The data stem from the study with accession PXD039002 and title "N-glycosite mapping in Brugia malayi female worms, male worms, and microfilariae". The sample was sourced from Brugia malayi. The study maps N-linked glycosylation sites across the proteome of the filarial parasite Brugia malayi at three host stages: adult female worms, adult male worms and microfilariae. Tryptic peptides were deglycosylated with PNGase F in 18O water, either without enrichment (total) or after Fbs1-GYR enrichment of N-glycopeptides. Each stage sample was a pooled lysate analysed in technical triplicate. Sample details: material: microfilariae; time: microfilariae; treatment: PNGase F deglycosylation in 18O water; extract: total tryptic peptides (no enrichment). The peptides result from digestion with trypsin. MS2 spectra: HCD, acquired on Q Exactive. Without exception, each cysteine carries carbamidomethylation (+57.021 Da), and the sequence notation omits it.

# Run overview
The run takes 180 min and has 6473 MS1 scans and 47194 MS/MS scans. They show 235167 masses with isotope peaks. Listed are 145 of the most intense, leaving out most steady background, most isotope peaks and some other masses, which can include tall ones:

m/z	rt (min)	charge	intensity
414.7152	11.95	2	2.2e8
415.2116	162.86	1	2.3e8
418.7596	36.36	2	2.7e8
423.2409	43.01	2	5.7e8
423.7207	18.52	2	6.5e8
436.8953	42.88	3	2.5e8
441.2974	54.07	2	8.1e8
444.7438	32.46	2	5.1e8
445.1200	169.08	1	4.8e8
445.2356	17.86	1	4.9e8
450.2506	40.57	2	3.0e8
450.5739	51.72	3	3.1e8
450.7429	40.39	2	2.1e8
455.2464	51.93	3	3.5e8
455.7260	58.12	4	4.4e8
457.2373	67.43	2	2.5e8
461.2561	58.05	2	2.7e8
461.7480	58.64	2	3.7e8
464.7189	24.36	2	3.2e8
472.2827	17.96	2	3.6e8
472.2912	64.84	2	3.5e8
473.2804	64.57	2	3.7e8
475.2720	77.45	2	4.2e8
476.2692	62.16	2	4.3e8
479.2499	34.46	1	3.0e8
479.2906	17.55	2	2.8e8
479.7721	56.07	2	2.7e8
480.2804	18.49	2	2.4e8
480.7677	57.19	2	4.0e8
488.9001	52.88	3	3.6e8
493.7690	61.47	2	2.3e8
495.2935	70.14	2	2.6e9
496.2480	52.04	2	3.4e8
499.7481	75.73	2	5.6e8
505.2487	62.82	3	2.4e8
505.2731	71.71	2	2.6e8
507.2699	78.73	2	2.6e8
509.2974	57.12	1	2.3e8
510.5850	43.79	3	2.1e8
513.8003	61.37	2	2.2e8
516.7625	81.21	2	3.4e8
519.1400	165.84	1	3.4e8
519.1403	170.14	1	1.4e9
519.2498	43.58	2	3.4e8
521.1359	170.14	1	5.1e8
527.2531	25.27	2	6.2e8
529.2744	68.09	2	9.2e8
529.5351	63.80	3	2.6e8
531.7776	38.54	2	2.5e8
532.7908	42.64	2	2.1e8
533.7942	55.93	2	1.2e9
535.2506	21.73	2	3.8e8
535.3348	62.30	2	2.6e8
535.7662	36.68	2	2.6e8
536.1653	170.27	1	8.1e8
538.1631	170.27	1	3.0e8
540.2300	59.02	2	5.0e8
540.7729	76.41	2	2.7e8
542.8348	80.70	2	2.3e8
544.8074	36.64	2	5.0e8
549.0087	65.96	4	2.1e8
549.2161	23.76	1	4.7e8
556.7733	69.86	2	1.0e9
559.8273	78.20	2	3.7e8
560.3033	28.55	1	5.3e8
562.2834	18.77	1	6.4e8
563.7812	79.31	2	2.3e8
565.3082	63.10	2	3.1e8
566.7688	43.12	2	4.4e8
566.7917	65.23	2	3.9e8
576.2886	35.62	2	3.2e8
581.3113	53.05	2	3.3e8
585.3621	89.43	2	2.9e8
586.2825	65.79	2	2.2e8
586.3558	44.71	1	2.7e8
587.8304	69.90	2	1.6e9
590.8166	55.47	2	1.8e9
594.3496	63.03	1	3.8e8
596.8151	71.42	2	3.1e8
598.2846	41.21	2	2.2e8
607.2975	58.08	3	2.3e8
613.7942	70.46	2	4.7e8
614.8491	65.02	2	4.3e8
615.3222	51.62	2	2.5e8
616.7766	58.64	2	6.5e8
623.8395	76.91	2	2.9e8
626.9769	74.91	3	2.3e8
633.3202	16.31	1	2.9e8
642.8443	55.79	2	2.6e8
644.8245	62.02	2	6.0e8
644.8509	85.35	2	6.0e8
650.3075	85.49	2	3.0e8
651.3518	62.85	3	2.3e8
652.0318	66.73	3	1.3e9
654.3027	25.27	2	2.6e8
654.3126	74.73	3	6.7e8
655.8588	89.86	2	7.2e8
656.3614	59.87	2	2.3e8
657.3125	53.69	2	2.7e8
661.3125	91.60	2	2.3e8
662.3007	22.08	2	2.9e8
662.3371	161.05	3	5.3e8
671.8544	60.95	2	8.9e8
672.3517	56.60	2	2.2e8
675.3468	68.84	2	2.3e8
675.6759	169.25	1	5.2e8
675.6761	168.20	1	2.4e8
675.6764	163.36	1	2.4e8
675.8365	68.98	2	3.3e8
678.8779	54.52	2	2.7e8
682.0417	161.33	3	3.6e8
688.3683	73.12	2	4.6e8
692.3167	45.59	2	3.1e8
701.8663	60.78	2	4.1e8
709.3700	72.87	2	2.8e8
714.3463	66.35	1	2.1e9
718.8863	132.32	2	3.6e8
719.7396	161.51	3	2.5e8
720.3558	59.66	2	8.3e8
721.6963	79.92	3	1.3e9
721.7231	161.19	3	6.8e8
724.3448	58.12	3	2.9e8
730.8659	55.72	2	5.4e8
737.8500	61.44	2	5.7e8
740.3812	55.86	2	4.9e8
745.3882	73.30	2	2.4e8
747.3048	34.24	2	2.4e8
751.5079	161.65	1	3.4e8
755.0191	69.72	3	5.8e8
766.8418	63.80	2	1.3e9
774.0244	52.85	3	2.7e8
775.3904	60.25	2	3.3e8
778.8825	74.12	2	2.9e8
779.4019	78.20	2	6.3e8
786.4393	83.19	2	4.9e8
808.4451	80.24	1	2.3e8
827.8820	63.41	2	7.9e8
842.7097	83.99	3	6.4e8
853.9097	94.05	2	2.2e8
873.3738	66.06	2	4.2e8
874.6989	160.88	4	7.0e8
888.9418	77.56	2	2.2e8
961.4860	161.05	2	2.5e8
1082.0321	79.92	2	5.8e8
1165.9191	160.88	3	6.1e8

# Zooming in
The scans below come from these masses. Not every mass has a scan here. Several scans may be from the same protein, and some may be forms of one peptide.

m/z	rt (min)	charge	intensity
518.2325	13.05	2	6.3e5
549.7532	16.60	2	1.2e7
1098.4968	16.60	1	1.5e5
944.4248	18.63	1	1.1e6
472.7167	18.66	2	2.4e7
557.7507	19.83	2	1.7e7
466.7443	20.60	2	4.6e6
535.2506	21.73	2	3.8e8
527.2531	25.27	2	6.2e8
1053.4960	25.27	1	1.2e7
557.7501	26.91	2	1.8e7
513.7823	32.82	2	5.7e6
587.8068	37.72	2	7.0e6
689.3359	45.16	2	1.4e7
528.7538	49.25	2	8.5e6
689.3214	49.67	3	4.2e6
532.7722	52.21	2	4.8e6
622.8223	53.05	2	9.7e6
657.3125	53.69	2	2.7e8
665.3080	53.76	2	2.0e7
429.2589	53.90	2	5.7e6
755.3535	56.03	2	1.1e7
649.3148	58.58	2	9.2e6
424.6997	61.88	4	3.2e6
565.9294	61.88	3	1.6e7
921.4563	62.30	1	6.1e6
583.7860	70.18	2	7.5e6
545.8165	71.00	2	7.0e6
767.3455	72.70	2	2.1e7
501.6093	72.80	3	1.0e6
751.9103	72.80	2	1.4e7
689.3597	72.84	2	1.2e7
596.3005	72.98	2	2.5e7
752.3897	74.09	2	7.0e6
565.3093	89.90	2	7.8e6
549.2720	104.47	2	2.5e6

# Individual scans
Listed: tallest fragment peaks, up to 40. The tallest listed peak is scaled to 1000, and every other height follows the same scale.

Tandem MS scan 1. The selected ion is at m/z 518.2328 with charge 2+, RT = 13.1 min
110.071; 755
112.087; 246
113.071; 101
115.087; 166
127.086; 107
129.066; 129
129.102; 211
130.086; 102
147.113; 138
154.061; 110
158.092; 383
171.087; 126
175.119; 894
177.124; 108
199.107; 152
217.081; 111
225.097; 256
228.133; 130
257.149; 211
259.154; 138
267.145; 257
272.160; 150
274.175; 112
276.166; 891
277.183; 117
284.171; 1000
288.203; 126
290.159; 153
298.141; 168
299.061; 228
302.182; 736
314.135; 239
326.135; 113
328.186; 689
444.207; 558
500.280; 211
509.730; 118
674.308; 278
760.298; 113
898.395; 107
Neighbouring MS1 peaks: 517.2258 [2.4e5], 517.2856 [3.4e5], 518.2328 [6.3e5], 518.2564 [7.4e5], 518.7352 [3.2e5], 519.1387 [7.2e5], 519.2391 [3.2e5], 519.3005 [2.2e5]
Marked peaks:
ion	m/z
immonium H	110.071
immonium R-NH3	112.087
y1-NH3	158.092
y1	175.119
b2	225.097
y2	276.166
b6-H2O^2+	314.135
y6	674.308
b7	760.298
y8	898.395
Sequence: HSHPEGDTR
Probability: 75%

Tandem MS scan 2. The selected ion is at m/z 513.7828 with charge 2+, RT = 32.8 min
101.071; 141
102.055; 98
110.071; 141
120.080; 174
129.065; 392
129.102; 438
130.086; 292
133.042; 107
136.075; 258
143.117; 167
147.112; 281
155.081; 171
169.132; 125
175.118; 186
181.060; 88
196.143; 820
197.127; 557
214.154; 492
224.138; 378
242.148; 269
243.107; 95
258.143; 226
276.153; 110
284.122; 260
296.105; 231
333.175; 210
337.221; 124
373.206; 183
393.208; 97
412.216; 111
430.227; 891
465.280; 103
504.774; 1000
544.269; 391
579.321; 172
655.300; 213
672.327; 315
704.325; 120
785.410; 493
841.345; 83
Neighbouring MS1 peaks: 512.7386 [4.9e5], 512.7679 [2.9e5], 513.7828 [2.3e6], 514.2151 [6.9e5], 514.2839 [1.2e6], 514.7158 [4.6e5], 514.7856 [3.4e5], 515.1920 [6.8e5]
Marked peaks:
ion	m/z
a1	101.071
immonium E	102.055
y1-H2O	129.102
y1-NH3	130.086
y1	147.112
internal PG	155.081
a2	214.154
b2-H2O	224.138
b2	242.148
internal QN	243.107
y2-H2O	258.143
y2	276.153
internal PGE	284.122
y3	333.175
b3-H2O	337.221
y7^2+	393.208
y4-H2O	412.216
y4	430.227
b4-H2O	465.280
p-H2O^2+	504.774
y5	544.269
b5-H2O	579.321
y6-NH3	655.300
y6	672.327
y7	785.410
Sequence: QIIQNPGEK
Probability: 99%

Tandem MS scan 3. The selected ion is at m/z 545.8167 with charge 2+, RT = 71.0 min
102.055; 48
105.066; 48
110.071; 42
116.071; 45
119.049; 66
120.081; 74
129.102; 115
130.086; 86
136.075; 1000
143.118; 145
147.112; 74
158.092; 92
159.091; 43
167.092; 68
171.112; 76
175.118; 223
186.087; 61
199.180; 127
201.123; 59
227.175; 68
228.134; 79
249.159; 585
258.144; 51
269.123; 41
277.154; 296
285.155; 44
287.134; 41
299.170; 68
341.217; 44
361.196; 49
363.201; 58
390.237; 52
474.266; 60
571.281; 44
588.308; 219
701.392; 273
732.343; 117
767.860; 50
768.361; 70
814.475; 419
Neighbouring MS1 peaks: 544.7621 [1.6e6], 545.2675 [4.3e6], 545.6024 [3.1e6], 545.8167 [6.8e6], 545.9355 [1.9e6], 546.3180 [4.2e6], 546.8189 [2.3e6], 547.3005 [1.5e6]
Marked peaks:
ion	m/z
immonium E	102.055
immonium Y	136.075
internal AV-CO	143.118
y1-NH3	158.092
internal AV	171.112
y1	175.118
internal NA	186.087
internal LL-CO	199.180
internal LL	227.175
internal LN	228.134
a2	249.159
b2	277.154
internal NAV	285.155
y2-NH3	287.134
internal LNA	299.170
internal LLN	341.217
b3	390.237
y4	474.266
y5-NH3	571.281
y5	588.308
y6	701.392
y7	814.475
Sequence: YLLLNAVER
Probability: 99%

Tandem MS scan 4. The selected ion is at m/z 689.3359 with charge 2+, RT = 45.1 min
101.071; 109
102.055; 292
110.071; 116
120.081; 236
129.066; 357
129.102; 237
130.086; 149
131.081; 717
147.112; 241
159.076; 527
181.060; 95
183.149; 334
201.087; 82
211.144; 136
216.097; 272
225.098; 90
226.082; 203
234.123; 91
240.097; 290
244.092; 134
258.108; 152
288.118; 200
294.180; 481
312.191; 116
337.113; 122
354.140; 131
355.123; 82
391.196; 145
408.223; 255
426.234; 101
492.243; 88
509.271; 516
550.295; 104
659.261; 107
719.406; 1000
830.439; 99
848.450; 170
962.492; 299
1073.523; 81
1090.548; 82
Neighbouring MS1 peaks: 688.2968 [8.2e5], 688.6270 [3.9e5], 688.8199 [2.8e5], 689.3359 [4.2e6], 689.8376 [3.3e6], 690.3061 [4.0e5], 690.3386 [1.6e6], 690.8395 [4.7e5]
Marked peaks:
ion	m/z
immonium Q	101.071
immonium E	102.055
immonium F	120.081
y1-H2O	129.102
y1-NH3	130.086
a2	131.081
y1	147.112
b2	159.076
internal PI-CO	183.149
internal AE	201.087
internal PI	211.144
internal TN	216.097
internal NE-H2O	226.082
internal EQ-H2O	240.097
internal NE	244.092
internal EQ	258.108
b3	288.118
y2	294.180
internal PIT	312.191
y3-NH3	391.196
y3	408.223
internal PITN	426.234
y4-NH3	492.243
y4	509.271
b6	659.261
y6	719.406
y7-H2O	830.439
y7	848.450
y8	962.492
y9-NH3	1073.523
y9	1090.548
Sequence: SAEQNEPITNFK
Probability: 99%

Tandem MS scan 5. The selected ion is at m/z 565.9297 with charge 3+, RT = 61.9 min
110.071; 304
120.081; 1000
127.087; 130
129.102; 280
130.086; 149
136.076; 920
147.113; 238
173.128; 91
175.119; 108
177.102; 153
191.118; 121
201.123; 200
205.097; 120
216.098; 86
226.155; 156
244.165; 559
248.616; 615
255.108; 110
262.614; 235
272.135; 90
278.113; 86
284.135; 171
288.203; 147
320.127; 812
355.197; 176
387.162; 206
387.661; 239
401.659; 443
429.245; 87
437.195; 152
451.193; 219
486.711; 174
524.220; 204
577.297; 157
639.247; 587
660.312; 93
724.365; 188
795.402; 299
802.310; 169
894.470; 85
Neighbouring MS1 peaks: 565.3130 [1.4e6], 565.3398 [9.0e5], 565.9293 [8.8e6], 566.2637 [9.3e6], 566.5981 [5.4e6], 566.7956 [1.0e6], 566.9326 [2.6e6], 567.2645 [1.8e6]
Marked peaks:
ion	m/z
immonium H	110.071
immonium F	120.081
y1-H2O	129.102
y1-NH3	130.086
immonium Y	136.076
y1	147.113
internal FG-CO	177.102
internal FG	205.097
y2-H2O	226.155
y2	244.165
b2-NH3	255.108
b4^2+	262.614
b2	272.135
b5^2+	320.127
y3-H2O	355.197
b3	387.162
b6^2+	401.659
b7^2+	451.193
b8^2+	486.711
b4	524.220
y5	577.297
b5	639.247
y6	724.365
y7	795.402
b6	802.310
y8	894.470
Sequence: DRDHDYVAFGFEPK
Probability: 99%

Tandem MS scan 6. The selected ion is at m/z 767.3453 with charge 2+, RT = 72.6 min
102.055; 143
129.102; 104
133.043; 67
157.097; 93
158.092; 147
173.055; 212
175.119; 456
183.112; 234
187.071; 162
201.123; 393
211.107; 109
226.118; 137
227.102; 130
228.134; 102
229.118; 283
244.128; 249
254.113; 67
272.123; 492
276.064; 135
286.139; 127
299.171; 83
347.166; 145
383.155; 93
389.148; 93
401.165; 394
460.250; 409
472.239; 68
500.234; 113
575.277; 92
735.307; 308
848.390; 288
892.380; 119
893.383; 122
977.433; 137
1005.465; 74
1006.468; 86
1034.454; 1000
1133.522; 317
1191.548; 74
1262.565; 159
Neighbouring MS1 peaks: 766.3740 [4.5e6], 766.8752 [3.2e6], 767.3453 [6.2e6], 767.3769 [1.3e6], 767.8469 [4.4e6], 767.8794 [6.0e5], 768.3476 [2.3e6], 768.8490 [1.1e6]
Marked peaks:
ion	m/z
immonium E	102.055
internal GV-CO	129.102
immonium C(cam)	133.043
internal GV	157.097
y1-NH3	158.092
b2	173.055
y1	175.119
internal GE	187.071
internal VE-CO	201.123
internal VE-H2O	211.107
internal VE	229.118
a3	244.128
b3-H2O	254.113
b3	272.123
internal CD	276.064
internal GVE	286.139
y3	347.166
b4-H2O	383.155
internal ICD	389.148
b4	401.165
y4	460.250
a5	472.239
b5	500.234
y5	575.277
y6	735.307
y7	848.390
y8	977.433
y9	1034.454
y10	1133.522
y11	1262.565
Sequence: DGVEVGEICDLGDR
Probability: 99%

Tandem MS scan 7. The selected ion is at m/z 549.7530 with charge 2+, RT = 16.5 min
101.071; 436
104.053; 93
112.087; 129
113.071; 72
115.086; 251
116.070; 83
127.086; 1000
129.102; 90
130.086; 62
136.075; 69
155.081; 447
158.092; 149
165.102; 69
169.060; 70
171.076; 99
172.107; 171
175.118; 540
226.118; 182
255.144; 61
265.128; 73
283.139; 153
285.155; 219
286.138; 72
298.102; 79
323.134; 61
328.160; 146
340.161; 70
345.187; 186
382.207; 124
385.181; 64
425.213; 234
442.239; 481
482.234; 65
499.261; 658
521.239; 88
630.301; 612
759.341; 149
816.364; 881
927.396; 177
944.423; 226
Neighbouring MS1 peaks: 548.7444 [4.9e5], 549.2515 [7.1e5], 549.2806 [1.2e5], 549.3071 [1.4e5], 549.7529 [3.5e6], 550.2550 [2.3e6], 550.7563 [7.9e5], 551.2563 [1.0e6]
Marked peaks:
ion	m/z
immonium Q	101.071
immonium M	104.053
immonium R-NH3	112.087
a2	127.086
b2	155.081
y1-NH3	158.092
internal P[Oxidation]G	171.076
y1	175.118
internal PQ	226.118
a3	255.144
b3-H2O	265.128
b3	283.139
b4-NH3	323.134
y3-NH3	328.160
b4	340.161
y3	345.187
y4-NH3	425.213
y4	442.239
y5-NH3	482.234
y5	499.261
y10^2+	521.239
y6	630.301
y7	759.341
y8	816.364
y9-NH3	927.396
y9	944.423
Sequence: GPQGEMGPP[Oxidation]GR
Probability: 99%

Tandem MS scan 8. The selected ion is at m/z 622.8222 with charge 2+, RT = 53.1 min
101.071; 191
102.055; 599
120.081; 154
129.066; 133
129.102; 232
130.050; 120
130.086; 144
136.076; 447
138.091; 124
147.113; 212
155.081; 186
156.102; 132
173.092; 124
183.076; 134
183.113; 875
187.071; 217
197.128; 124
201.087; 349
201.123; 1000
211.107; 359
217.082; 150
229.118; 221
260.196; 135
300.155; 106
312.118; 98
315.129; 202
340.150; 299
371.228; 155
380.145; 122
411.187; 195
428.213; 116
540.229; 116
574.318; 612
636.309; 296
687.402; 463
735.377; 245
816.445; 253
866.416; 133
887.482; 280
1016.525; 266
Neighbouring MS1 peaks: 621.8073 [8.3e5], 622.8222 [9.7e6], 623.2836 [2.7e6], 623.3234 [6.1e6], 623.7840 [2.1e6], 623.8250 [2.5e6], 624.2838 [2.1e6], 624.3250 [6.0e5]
Marked peaks:
ion	m/z
immonium Q	101.071
a1	102.055
y1-H2O	129.102
y1-NH3	130.086
y1	147.113
internal EA-CO	173.092
internal EA-H2O	183.076
internal GE	187.071
internal EA	201.087
a2	201.123
b2-H2O	211.107
b2	229.118
y2	260.196
internal VEA	300.155
internal GEQ	315.129
b3-H2O	340.150
y3-NH3	371.228
b4-H2O	411.187
internal LGEQ	428.213
b5-H2O	540.229
y5	574.318
y6	687.402
y7	816.445
y8	887.482
y9	1016.525
Sequence: EVEAELGEQLK
Probability: 99%

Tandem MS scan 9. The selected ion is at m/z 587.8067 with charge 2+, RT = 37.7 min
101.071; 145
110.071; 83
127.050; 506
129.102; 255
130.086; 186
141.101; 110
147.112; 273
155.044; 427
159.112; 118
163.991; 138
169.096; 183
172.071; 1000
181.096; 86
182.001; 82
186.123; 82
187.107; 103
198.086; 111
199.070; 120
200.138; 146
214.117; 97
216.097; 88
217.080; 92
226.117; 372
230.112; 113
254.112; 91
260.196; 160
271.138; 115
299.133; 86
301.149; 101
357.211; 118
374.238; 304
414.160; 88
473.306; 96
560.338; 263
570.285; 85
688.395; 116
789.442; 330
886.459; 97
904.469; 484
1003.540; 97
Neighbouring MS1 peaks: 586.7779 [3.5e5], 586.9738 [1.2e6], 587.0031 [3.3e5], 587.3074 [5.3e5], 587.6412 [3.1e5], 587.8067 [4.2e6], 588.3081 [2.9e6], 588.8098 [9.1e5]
Marked peaks:
ion	m/z
immonium Q	101.071
y1-H2O	129.102
y1-NH3	130.086
y1	147.112
b2-NH3	155.044
internal SV-CO	159.112
internal SV-H2O	169.096
b2	172.071
internal NV-CO	186.123
internal SV	187.107
internal QS-H2O	198.086
internal DT-H2O	199.070
internal NV	214.117
internal QS	216.097
internal DT	217.080
internal TQ	230.112
b3-NH3	254.112
y2	260.196
b3	271.138
internal SVN	301.149
y3-NH3	357.211
y3	374.238
y4	473.306
y5	560.338
y6	688.395
y7	789.442
y8-H2O	886.459
y8	904.469
y9	1003.540
Sequence: GNVDTQSVNLK
Probability: 99%

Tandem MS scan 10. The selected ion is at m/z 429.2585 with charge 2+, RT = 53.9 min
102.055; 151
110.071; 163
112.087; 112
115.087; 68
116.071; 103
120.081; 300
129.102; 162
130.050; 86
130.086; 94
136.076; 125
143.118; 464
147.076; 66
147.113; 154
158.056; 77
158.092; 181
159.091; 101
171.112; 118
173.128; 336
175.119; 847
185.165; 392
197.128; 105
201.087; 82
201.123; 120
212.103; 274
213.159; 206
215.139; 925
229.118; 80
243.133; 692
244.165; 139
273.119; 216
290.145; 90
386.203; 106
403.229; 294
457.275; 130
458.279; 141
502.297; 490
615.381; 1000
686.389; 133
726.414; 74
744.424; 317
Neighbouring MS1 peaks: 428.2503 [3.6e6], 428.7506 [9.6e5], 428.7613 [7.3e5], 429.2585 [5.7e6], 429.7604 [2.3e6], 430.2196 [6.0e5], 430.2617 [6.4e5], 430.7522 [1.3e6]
Marked peaks:
ion	m/z
immonium E	102.055
immonium R-NH3	112.087
y1-NH3	158.092
y1	175.119
internal IV-CO	185.165
internal ID-CO	201.123
internal IV	213.159
a2	215.139
internal ID	229.118
b2	243.133
y2-NH3	273.119
y2	290.145
y3-NH3	386.203
y3	403.229
y4	502.297
y5	615.381
y6-H2O	726.414
y6	744.424
Sequence: IEIVIDR
Probability: 95%
Runners-up: LELVIDR (5%)
I/L variants: identical fragment masses.

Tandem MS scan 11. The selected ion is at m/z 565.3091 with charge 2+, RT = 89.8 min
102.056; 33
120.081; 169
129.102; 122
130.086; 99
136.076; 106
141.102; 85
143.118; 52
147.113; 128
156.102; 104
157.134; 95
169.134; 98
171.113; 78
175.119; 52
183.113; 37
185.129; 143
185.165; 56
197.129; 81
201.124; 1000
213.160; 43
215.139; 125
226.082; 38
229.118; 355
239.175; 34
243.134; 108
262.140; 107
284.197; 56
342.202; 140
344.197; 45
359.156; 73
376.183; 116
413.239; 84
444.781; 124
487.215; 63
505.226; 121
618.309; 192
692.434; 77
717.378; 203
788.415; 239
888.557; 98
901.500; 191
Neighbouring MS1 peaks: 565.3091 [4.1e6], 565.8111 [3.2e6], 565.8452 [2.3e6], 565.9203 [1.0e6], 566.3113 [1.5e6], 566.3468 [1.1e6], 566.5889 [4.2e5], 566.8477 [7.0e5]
Marked peaks:
ion	m/z
immonium E	102.056
y1-H2O	129.102
y1-NH3	130.086
internal AV-CO	143.118
y1	147.113
internal LA-CO	157.134
internal AV	171.113
internal LA	185.129
internal VL-CO	185.165
a2	201.124
internal VL	213.160
internal LE-CO	215.139
b2	229.118
internal LE	243.134
y2	262.140
internal LAV	284.197
b3	342.202
y3-NH3	359.156
y3	376.183
b4	413.239
y4-H2O	487.215
y4	505.226
y5	618.309
y6	717.378
y7	788.415
y8	901.500
Sequence: DILAVLENDK
Probability: 99%

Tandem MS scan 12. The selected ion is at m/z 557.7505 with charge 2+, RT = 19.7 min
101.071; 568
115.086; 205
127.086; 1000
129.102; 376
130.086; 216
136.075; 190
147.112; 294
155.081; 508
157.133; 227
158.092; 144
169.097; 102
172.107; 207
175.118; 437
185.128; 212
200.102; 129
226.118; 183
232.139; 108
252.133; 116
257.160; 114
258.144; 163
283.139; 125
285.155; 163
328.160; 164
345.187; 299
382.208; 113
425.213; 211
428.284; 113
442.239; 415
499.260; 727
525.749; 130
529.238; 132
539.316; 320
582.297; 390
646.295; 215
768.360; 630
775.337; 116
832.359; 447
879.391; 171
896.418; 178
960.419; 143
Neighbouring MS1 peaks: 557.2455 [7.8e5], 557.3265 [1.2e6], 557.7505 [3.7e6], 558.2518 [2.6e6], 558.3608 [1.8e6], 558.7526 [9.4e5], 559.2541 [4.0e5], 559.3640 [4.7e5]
Compared with scan 7, this peptide measures about 15.99 Da heavier. The peaks in common include scan 7's b2, b3, y1, y3, y4 and y5. Moved by the same mass, divided by the ion's charge: scan 7's y6 to 646.295, y7 to 775.337, y8 to 832.359, y9 to 960.419, y10^2+ to 529.238.
Marked peaks:
ion	m/z
immonium Q	101.071
a2	127.086
b2	155.081
y1-NH3	158.092
y1	175.118
internal PQ	226.118
y2	232.139
b3	283.139
y3-NH3	328.160
y3	345.187
y4-NH3	425.213
y4	442.239
y5	499.260
p-CH4SO^2+	525.749
y10^2+	529.238
y6-CH4SO	582.297
y6	646.295
y8-CH4SO	768.360
y7	775.337
y8	832.359
y9-CH4SO	896.418
y9	960.419
Sequence: GPQGEM[Oxidation]GPP[Oxidation]GR
Probability: 75%

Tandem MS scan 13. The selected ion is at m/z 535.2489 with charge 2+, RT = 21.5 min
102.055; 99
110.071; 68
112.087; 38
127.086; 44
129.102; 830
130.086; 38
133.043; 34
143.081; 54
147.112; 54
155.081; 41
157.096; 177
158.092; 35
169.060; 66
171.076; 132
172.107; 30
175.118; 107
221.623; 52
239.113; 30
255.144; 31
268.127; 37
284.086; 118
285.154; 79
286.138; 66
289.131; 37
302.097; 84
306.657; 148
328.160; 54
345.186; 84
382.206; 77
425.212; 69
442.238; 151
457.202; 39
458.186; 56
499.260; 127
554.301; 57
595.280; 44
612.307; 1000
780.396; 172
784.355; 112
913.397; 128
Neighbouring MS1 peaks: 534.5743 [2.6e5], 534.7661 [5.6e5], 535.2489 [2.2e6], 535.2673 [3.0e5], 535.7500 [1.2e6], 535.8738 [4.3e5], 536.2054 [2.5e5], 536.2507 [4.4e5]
Marked peaks:
ion	m/z
immonium E	102.055
immonium R-NH3	112.087
internal GP-CO	127.086
a2	129.102
internal P[Oxidation]G-CO	143.081
internal GP	155.081
b2	157.096
y1-NH3	158.092
internal P[Oxidation]G	171.076
y1	175.118
b3-H2O	268.127
internal EGD-H2O	284.086
b3	286.138
internal EGD	302.097
y6^2+	306.657
y3-NH3	328.160
y3	345.186
y4-NH3	425.212
y4	442.238
y9^2+	457.202
b5	458.186
y5	499.260
y6-NH3	595.280
y6	612.307
y8	784.355
y9	913.397
Sequence: GVEGDP[Oxidation]GPP[Oxidation]GR
Probability: 75%

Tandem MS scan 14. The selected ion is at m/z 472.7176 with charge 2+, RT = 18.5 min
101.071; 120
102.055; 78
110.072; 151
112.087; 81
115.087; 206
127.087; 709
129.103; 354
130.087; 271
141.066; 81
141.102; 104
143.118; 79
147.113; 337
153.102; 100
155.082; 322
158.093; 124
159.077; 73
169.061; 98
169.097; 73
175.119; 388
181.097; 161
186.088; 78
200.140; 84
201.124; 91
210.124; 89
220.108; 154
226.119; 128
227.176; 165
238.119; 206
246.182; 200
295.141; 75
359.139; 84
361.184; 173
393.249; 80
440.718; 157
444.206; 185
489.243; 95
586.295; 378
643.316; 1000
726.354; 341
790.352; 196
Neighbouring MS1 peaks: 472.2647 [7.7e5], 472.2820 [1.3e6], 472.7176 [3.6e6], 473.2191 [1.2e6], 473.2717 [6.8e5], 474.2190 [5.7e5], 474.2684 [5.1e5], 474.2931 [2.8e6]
Marked peaks:
ion	m/z
immonium Q	101.071
immonium E	102.055
immonium R-NH3	112.087
a2	127.087
b2	155.082
y1-NH3	158.093
y1	175.119
internal QG	186.088
internal PQ	226.119
b3-CH4SO	238.119
b4-CH4SO	295.141
b4	359.139
y3	361.184
p-CH4SO^2+	440.718
y8^2+	444.206
y4	489.243
y5	586.295
y6	643.316
y7-CH4SO	726.354
y7	790.352
Sequence: GPM[Oxidation]GPQGER
Probability: 99%

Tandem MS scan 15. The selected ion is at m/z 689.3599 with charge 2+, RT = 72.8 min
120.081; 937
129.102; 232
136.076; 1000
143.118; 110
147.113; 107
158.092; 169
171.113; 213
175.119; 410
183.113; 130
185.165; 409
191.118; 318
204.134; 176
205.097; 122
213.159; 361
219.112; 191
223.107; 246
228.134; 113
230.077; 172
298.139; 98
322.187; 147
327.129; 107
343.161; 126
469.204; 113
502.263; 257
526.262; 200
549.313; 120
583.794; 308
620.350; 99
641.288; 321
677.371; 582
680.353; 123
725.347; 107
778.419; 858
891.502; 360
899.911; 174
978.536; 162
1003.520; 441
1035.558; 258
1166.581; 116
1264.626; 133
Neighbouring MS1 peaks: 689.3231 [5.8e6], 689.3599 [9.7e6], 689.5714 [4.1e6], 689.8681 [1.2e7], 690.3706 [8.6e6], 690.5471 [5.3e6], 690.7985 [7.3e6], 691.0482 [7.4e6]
Marked peaks:
ion	m/z
immonium F	120.081
y1-H2O	129.102
y1	147.113
y2	204.134
b2	228.134
b3	343.161
p-H2O^2+	680.353
y9	1035.558
Sequence: NIDRTAIDQFGK
Probability: 75%

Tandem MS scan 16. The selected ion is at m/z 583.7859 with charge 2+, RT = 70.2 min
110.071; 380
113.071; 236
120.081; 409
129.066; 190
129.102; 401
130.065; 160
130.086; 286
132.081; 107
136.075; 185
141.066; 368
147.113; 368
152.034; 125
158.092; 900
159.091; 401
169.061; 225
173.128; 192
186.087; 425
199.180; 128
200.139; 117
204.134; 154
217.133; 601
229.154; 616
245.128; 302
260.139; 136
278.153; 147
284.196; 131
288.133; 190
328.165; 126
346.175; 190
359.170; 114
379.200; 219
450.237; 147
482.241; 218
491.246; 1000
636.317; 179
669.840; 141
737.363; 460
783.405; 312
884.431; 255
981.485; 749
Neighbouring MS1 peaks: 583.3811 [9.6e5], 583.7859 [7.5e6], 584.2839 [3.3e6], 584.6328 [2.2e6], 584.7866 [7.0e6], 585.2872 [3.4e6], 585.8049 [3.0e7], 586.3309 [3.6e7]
Marked peaks:
ion	m/z
immonium F	120.081
y1-H2O	129.102
y1-NH3	130.086
y1	147.113
a2	158.092
immonium W	159.091
b2-NH3	169.061
b2	186.087
internal PF-CO	217.133
internal PF	245.128
internal TW-CO	260.139
y2	278.153
internal TW	288.133
internal PFT-H2O	328.165
internal PFT	346.175
internal TWA	359.170
y3	379.200
y4	450.237
y8-H2O^2+	482.241
y8^2+	491.246
y5	636.317
y6	737.363
y7	884.431
y8	981.485
Sequence: NAPFTWATMK
Probability: 99%

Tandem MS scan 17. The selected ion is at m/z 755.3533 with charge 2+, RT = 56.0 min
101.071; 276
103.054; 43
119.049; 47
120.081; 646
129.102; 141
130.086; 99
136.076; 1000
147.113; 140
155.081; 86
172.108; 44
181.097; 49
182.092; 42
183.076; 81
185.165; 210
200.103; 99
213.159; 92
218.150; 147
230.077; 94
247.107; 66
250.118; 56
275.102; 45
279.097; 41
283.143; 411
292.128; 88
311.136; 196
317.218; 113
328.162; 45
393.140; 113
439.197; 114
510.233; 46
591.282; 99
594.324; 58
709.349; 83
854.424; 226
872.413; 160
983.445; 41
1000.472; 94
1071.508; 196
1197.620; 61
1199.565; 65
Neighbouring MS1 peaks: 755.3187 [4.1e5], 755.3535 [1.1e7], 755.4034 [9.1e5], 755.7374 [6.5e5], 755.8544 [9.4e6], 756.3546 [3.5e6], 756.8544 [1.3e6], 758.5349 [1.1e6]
Marked peaks: no ion series assigned
Sequence: no reliable match

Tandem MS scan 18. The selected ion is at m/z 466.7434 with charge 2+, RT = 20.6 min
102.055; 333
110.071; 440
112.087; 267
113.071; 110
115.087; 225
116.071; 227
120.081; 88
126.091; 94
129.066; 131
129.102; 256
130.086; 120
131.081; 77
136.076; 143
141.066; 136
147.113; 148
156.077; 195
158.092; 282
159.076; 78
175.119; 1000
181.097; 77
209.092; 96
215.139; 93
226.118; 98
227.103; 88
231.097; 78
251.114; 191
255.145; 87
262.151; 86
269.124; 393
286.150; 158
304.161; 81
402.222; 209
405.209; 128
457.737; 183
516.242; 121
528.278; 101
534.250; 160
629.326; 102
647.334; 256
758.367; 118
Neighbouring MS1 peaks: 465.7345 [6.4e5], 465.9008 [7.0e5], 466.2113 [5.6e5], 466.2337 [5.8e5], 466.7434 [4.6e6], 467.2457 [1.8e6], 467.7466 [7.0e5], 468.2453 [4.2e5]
Marked peaks:
ion	m/z
a1	102.055
immonium R-NH3	112.087
y1-NH3	158.092
y1	175.119
internal ET	231.097
b2-NH3	269.124
b2	286.150
y2	304.161
y6^2+	402.222
y3	405.209
p-H2O^2+	457.737
y4-H2O	516.242
b4	528.278
y4	534.250
b5	629.326
y5	647.334
b6	758.367
Sequence: ERIETER
Probability: 90%

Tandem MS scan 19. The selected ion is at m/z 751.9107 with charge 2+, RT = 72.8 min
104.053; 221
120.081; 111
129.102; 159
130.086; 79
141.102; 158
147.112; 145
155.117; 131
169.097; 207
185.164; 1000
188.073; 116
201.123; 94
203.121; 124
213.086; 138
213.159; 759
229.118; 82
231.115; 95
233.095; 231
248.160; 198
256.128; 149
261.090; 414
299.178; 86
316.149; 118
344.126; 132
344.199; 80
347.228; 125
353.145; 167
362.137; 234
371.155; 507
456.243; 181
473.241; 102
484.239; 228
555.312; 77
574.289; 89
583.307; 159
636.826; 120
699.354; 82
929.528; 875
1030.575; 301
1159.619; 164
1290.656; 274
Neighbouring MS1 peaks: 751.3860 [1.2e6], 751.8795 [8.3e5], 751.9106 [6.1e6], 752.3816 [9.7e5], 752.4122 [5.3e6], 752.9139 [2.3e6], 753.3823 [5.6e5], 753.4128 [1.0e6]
Marked peaks:
ion	m/z
immonium M	104.053
y1-H2O	129.102
y1-NH3	130.086
internal PA-CO	141.102
y1	147.112
internal PA	169.097
a2	185.164
internal VT	201.123
internal VM-CO	203.121
b2	213.159
internal DL	229.118
internal VM	231.115
internal ME-CO	233.095
y2	248.160
internal PAS	256.128
internal ME	261.090
internal SDL	316.149
internal MET-H2O	344.126
b3	344.199
y3	347.228
internal MET	362.137
internal PASD	371.155
b4	473.241
internal PASDL	484.239
b5	574.289
internal PASDLV	583.307
y12-H2O^2+	636.826
y9	929.528
y10	1030.575
y11	1159.619
y12	1290.656
Sequence: IVMETPASDLVVTK
Probability: 99%

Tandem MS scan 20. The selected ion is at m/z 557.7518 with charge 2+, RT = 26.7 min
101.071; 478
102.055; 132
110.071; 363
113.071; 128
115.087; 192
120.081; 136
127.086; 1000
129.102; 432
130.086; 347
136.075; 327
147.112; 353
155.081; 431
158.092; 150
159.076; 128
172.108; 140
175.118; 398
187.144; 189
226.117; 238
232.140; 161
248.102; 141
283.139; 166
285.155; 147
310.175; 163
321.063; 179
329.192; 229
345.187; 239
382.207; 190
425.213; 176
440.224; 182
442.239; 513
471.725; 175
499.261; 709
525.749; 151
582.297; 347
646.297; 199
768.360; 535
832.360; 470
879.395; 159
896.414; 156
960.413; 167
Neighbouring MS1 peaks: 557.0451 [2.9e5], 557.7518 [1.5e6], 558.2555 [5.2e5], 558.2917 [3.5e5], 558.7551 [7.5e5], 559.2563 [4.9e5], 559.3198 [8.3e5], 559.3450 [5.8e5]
Against scan 7, this peptide measures about 16.00 Da heavier. Recurring here: that scan's b2, b3, y1, y3, y4 and y5. Shifted by that mass: that scan's y6 to 646.297, y8 to 832.360, y9 to 960.413.
Marked peaks:
ion	m/z
immonium Q	101.071
immonium E	102.055
a2	127.086
b2	155.081
y1-NH3	158.092
y1	175.118
internal PQ	226.117
y2	232.140
b3	283.139
y3	345.187
y4-NH3	425.213
y4	442.239
y5	499.261
p-CH4SO^2+	525.749
y6-CH4SO	582.297
y6	646.297
y8-CH4SO	768.360
y8	832.360
y9-CH4SO	896.414
y9	960.413
Sequence: GPQGEM[Oxidation]GPP[Oxidation]GR
Probability: 70%

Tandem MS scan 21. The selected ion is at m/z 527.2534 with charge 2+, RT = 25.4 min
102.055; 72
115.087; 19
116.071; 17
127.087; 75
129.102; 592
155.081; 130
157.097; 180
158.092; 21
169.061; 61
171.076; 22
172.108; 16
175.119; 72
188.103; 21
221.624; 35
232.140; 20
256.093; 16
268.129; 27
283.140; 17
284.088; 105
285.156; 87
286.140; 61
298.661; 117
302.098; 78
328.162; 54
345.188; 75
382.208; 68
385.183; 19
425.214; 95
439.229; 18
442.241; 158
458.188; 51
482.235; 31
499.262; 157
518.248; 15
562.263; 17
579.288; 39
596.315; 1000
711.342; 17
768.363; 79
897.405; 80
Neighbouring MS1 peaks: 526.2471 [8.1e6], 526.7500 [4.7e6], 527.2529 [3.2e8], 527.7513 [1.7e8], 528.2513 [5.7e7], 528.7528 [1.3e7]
Marked peaks:
ion	m/z
immonium E	102.055
internal PG-CO	127.087
a2	129.102
internal PG	155.081
b2	157.097
y1-NH3	158.092
internal P[Oxidation]G	171.076
y1	175.119
y2	232.140
b3-H2O	268.129
internal EGD-H2O	284.088
b3	286.140
y6^2+	298.661
internal EGD	302.098
y3-NH3	328.162
y3	345.188
y4-NH3	425.214
y4	442.241
b5	458.188
y5-NH3	482.235
y5	499.262
p-H2O^2+	518.248
y6-NH3	579.288
y6	596.315
y7	711.342
y8	768.363
y9	897.405
Sequence: GVEGDPGPP[Oxidation]GR
Probability: 75%

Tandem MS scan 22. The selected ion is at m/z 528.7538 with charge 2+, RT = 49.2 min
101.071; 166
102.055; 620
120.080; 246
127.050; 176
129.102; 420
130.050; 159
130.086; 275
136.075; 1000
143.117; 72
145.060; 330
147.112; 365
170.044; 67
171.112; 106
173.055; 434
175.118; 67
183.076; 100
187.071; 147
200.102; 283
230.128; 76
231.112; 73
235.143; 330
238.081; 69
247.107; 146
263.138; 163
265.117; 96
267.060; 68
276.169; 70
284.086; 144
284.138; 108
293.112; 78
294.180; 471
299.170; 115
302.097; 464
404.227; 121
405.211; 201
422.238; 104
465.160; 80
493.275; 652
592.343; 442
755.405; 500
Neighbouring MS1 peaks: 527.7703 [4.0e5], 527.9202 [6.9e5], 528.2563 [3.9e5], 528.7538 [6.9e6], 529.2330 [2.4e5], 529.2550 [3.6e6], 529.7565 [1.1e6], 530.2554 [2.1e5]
Marked peaks:
ion	m/z
immonium Q	101.071
immonium E	102.055
immonium F	120.080
y1-H2O	129.102
y1-NH3	130.086
immonium Y	136.075
internal VA-CO	143.117
a2	145.060
y1	147.112
internal VA	171.112
b2	173.055
internal GE	187.071
internal AQ	200.102
internal YV-CO	235.143
internal YV	263.138
internal EY-CO	265.117
y2-H2O	276.169
b3-H2O	284.086
internal EY	293.112
y2	294.180
internal VAQ	299.170
b3	302.097
y3-H2O	404.227
y3-NH3	405.211
y3	422.238
b4	465.160
y4	493.275
y5	592.343
y6	755.405
Sequence: DGEYVAQFK
Probability: 99%

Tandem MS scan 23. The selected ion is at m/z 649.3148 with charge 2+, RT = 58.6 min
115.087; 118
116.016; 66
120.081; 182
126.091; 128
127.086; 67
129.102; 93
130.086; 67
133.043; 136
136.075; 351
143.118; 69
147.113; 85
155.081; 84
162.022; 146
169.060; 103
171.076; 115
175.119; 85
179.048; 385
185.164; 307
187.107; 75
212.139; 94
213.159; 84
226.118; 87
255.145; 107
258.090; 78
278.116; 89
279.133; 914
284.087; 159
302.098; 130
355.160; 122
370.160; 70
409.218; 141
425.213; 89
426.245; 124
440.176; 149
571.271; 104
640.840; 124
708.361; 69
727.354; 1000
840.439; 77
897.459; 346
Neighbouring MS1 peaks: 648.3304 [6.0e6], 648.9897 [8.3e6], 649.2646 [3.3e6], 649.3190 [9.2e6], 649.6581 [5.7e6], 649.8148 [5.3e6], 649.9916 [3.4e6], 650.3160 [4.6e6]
Marked peaks:
ion	m/z
b2-H2O	169.060
y1	175.119
y2-NH3	255.145
b3-H2O	284.087
b3	302.098
y4-NH3	409.218
y4	426.245
b5-H2O	440.176
b6	571.271
y7	727.354
y8	840.439
y9	897.459
Sequence: EGDVGLPGM[Oxidation]PGPR
Probability: 98%

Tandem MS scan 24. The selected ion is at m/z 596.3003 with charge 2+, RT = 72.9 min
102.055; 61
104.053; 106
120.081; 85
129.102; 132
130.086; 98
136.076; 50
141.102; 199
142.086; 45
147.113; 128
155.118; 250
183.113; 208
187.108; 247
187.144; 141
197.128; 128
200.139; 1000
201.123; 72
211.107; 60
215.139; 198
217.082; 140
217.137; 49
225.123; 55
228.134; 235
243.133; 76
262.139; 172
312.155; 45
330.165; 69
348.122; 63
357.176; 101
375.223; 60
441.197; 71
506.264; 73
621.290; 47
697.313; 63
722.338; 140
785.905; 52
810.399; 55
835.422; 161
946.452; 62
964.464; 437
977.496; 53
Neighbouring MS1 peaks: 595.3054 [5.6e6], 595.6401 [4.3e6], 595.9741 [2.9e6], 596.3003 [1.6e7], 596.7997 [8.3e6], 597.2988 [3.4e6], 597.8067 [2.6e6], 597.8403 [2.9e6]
Marked peaks:
ion	m/z
immonium E	102.055
immonium M	104.053
y1-H2O	129.102
y1-NH3	130.086
y1	147.113
internal IT-CO	187.144
internal IT-H2O	197.128
a2	200.139
b2-NH3	211.107
internal IT	215.139
internal TD	217.082
internal IE-H2O	225.123
b2	228.134
internal IE	243.133
y2	262.139
internal ITD-H2O	312.155
internal ITD	330.165
internal TDM	348.122
b3	357.176
y3	375.223
y4	506.264
y5	621.290
y6	722.338
y7	835.422
y8-H2O	946.452
y8	964.464
Sequence: NIEITDMIDK
Probability: 99%

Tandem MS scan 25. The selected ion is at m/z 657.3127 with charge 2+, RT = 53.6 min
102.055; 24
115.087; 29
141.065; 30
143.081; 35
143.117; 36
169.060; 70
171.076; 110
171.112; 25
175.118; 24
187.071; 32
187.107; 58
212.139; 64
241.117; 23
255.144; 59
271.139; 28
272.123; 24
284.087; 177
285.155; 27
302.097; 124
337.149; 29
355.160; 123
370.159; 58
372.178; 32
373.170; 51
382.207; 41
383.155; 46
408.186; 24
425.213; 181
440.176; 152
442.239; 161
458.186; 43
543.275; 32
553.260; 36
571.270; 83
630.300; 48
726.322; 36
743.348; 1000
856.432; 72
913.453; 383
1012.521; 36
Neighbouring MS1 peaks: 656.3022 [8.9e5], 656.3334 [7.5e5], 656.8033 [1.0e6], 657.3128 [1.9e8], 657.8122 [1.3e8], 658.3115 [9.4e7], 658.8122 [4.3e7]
Against scan 23, the neutral mass is about 16.00 Da heavier. The peaks in common include that scan's b3, b6 and y1. Shifted by that mass: that scan's y4 to 442.239, y7 to 743.348, y8 to 856.432, y9 to 913.453.
Marked peaks:
ion	m/z
a1	102.055
internal P[Oxidation]G-CO	143.081
internal GL-CO	143.117
b2-H2O	169.060
internal P[Oxidation]G	171.076
internal GL	171.112
y1	175.118
b2	187.071
y2-NH3	255.144
internal GDV	272.123
b3-H2O	284.087
b3	302.097
y7^2+	372.178
b4-H2O	383.155
y4-NH3	425.213
b5-H2O	440.176
y4	442.239
b5	458.186
a6	543.275
b6-H2O	553.260
b6	571.270
y6	630.300
y7-NH3	726.322
y7	743.348
y8	856.432
y9	913.453
y10	1012.521
Sequence: EGDVGLP[Oxidation]GMP[Oxidation]GPR
Probability: 70%

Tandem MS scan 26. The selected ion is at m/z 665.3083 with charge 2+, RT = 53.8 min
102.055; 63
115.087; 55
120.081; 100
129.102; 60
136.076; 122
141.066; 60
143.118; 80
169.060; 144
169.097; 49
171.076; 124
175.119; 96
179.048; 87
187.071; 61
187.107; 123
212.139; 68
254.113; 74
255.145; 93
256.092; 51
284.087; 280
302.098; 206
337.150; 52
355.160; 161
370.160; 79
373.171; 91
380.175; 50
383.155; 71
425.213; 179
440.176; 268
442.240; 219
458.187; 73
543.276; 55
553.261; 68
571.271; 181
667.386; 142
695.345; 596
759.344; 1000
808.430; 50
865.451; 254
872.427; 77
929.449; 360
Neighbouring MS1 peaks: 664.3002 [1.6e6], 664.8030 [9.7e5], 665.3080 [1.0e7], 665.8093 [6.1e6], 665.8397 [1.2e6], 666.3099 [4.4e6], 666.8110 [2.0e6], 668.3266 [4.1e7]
Relative to scan 23, the neutral mass is about 31.99 Da heavier. The peaks in common include that scan's b3, b6 and y1. Moved by the same mass: that scan's y7 to 759.344, y8 to 872.427, y9 to 929.449.
Marked peaks:
ion	m/z
a1	102.055
b2-H2O	169.060
internal P[Oxidation]G	171.076
y1	175.119
b2	187.071
y2-NH3	255.145
b3-H2O	284.087
b3	302.098
y7^2+	380.175
b4-H2O	383.155
y4-NH3	425.213
b5-H2O	440.176
y4	442.240
b5	458.187
a6	543.276
b6-H2O	553.261
b6	571.271
y7-CH4SO	695.345
y7	759.344
y8-CH4SO	808.430
y9-CH4SO	865.451
y8	872.427
y9	929.449
Sequence: EGDVGLP[Oxidation]GM[Oxidation]P[Oxidation]GPR
Probability: 70%

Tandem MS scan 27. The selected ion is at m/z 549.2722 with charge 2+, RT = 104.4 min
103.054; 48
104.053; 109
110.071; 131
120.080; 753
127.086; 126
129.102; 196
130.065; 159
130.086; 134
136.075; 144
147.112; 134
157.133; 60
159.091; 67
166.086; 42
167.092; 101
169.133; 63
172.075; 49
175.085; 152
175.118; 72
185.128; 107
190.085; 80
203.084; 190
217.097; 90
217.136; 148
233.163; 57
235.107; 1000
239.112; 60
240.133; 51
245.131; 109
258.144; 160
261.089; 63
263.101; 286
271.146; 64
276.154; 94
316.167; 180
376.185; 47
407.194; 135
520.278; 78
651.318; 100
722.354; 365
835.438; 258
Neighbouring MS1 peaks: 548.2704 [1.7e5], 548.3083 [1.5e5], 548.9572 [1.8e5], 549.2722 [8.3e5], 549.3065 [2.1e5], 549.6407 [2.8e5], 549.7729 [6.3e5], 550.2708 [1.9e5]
Marked peaks:
ion	m/z
immonium M	104.053
immonium F	120.080
y1-H2O	129.102
y1-NH3	130.086
y1	147.112
internal IA-CO	157.133
internal IA	185.128
internal AM	203.084
internal ML-CO	217.136
a2	235.107
internal ML	245.131
y2-H2O	258.144
internal ME	261.089
b2	263.101
y2	276.154
internal IAM	316.167
b3	376.185
y3	407.194
y4	520.278
y5	651.318
y6	722.354
y7	835.438
Sequence: DFIAMLMEK
Probability: 99%

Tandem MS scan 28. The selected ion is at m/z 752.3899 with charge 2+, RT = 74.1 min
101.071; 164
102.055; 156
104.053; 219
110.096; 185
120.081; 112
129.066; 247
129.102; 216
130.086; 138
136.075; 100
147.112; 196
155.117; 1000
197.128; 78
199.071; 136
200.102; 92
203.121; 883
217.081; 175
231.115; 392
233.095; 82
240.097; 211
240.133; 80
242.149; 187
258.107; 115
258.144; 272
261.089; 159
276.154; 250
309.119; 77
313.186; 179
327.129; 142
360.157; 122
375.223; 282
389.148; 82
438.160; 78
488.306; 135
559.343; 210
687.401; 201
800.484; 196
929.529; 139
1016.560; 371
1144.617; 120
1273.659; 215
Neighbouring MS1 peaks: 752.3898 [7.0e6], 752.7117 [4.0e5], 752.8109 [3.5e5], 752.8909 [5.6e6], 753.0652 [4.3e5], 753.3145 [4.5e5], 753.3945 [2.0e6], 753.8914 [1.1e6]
Marked peaks:
ion	m/z
immonium Q	101.071
immonium E	102.055
immonium M	104.053
y1-H2O	129.102
y1-NH3	130.086
y1	147.112
internal SE-H2O	199.071
internal QA	200.102
a2	203.121
internal SE	217.081
b2	231.115
internal ME-CO	233.095
internal EQ-H2O	240.097
internal LQ	242.149
internal EQ	258.107
y2-H2O	258.144
internal ME	261.089
y2	276.154
internal LQA	313.186
b3	360.157
y3	375.223
internal MEQ	389.148
y4	488.306
y5	559.343
y6	687.401
y7	800.484
y8	929.529
y9	1016.560
y10	1144.617
y11	1273.659
Sequence: VMEQSELQALVEK
Probability: 99%

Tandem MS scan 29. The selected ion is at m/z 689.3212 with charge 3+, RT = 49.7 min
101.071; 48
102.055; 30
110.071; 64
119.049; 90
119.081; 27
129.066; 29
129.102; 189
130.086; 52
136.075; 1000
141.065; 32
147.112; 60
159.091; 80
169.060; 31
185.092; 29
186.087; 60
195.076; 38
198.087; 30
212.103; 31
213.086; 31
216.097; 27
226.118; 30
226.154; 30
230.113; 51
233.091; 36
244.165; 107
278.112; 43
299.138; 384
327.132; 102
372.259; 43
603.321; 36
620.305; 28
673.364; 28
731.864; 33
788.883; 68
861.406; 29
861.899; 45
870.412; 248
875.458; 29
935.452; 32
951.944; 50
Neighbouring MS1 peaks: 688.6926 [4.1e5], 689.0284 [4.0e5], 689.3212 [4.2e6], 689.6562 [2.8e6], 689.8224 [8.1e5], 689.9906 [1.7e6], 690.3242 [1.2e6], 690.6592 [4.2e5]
Marked peaks:
ion	m/z
immonium Q	101.071
immonium E	102.055
y1-H2O	129.102
y1-NH3	130.086
immonium Y	136.075
y1	147.112
immonium W	159.091
internal NT-H2O	198.087
internal TQ-H2O	212.103
internal NT	216.097
y2-H2O	226.154
internal TQ	230.113
y2	244.165
internal YN	278.112
a2	299.138
b2	327.132
y3	372.259
y5	673.364
y12^2+	731.864
y13^2+	788.883
y14-H2O^2+	861.406
y14-NH3^2+	861.899
y14^2+	870.412
y7	875.458
y15^2+	951.944
Sequence: YYYNTQTQETTWDKPK
Probability: 99%

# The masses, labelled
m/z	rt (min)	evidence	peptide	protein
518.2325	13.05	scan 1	HSHPEGDTR (uncertain)	Bm12995 (A0A1P6BJC9), if the peptide is right
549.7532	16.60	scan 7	GPQGEMGPP[Oxidation]GR	Bm10495 (A0A1P6CFM9)
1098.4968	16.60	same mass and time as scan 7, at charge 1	GPQGEMGPP[Oxidation]GR	Bm10495 (A0A1P6CFM9)
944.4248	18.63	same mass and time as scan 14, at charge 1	GPM[Oxidation]GPQGER	Bm10495 (A0A1P6CFM9)
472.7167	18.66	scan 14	GPM[Oxidation]GPQGER	Bm10495 (A0A1P6CFM9)
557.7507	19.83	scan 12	GPQGEM[Oxidation]GPP[Oxidation]GR (uncertain)	Bm10495 (A0A1P6CFM9), if the peptide is right
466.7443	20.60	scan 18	ERIETER	-
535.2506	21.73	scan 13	GVEGDP[Oxidation]GPP[Oxidation]GR (uncertain)	Bm10495 (A0A1P6CFM9), if the peptide is right
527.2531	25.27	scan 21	GVEGDPGPP[Oxidation]GR (uncertain)	Bm10495 (A0A1P6CFM9), if the peptide is right
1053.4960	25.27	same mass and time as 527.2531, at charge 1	GVEGDPGPP[Oxidation]GR (uncertain)	Bm10495 (A0A1P6CFM9), if the peptide is right
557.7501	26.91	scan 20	GPQGEM[Oxidation]GPP[Oxidation]GR (uncertain)	Bm10495 (A0A1P6CFM9), if the peptide is right
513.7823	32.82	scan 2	QIIQNPGEK	Bm6238 (A0A0K0JMB2)
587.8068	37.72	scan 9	GNVDTQSVNLK	Bm6238 (A0A0K0JMB2)
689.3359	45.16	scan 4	SAEQNEPITNFK	Bm10156 (A0A0K0IM88)
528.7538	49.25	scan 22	DGEYVAQFK	Bm6238 (A0A0K0JMB2)
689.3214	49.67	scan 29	YYYNTQTQETTWDKPK	Bm7628 (A0A0I9R350)
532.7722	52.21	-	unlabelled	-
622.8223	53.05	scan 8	EVEAELGEQLK	Bm7628 (A0A0I9R350)
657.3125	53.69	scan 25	EGDVGLP[Oxidation]GMP[Oxidation]GPR (uncertain)	Bm10495 (A0A1P6CFM9), if the peptide is right
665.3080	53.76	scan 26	EGDVGLP[Oxidation]GM[Oxidation]P[Oxidation]GPR (uncertain)	Bm10495 (A0A1P6CFM9), if the peptide is right
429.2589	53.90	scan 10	IEIVIDR	Bm10156 (A0A0K0IM88)
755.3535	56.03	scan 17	unlabelled	-
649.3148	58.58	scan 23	EGDVGLPGM[Oxidation]PGPR	Bm10495 (A0A1P6CFM9)
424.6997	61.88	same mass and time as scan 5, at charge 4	DRDHDYVAFGFEPK	Bm10156 (A0A0K0IM88)
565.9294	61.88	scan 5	DRDHDYVAFGFEPK	Bm10156 (A0A0K0IM88)
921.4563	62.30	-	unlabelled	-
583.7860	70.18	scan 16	NAPFTWATMK	Bm10156 (A0A0K0IM88)
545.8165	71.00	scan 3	YLLLNAVER	Bm7628 (A0A0I9R350)
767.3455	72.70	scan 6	DGVEVGEICDLGDR	Bm6238 (A0A0K0JMB2)
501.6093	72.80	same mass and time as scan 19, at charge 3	IVMETPASDLVVTK	Bm6238 (A0A0K0JMB2)
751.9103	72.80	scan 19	IVMETPASDLVVTK	Bm6238 (A0A0K0JMB2)
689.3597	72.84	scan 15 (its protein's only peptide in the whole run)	NIDRTAIDQFGK (uncertain)	Bma-nas-7, if the peptide is right (rests on one peptide)
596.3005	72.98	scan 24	NIEITDMIDK	Bm6238 (A0A0K0JMB2)
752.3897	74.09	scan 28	VMEQSELQALVEK	Bm7628 (A0A0I9R350)
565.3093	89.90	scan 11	DILAVLENDK	Bm7628 (A0A0I9R350)
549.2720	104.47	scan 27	DFIAMLMEK	Bm7628 (A0A0I9R350)

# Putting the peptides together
- Scans 2, 6, 9, 19, 22 and 24: 6 peptides of Bm6238 (Bm6238, A0A0K0JMB2). These scans cover residues 20-33, 54-67, 177-186, 214-222, 326-334 and 407-417 of its 440 residues.
- Scans 3, 8, 11, 27, 28 and 29: 6 peptides of Bm7628 (Bm7628, A0A0I9R350). These scans cover residues 353-365, 477-492, 753-761, 857-865, 936-946 and 1107-1116 of its 1158 residues.
- Scans 4, 5, 10 and 16: 4 peptides of Bm10156 (Bm10156, A0A0K0IM88). These scans cover residues 58-69, 104-110 and 114-137 of its 164 residues.
- Scans 7, 14 and 23: 3 peptides of Bm10495 (Bm10495, A0A1P6CFM9). These scans cover residues 27-59 of its 75 residues. Scans 12, 13, 20, 21, 25 and 26 may belong here too.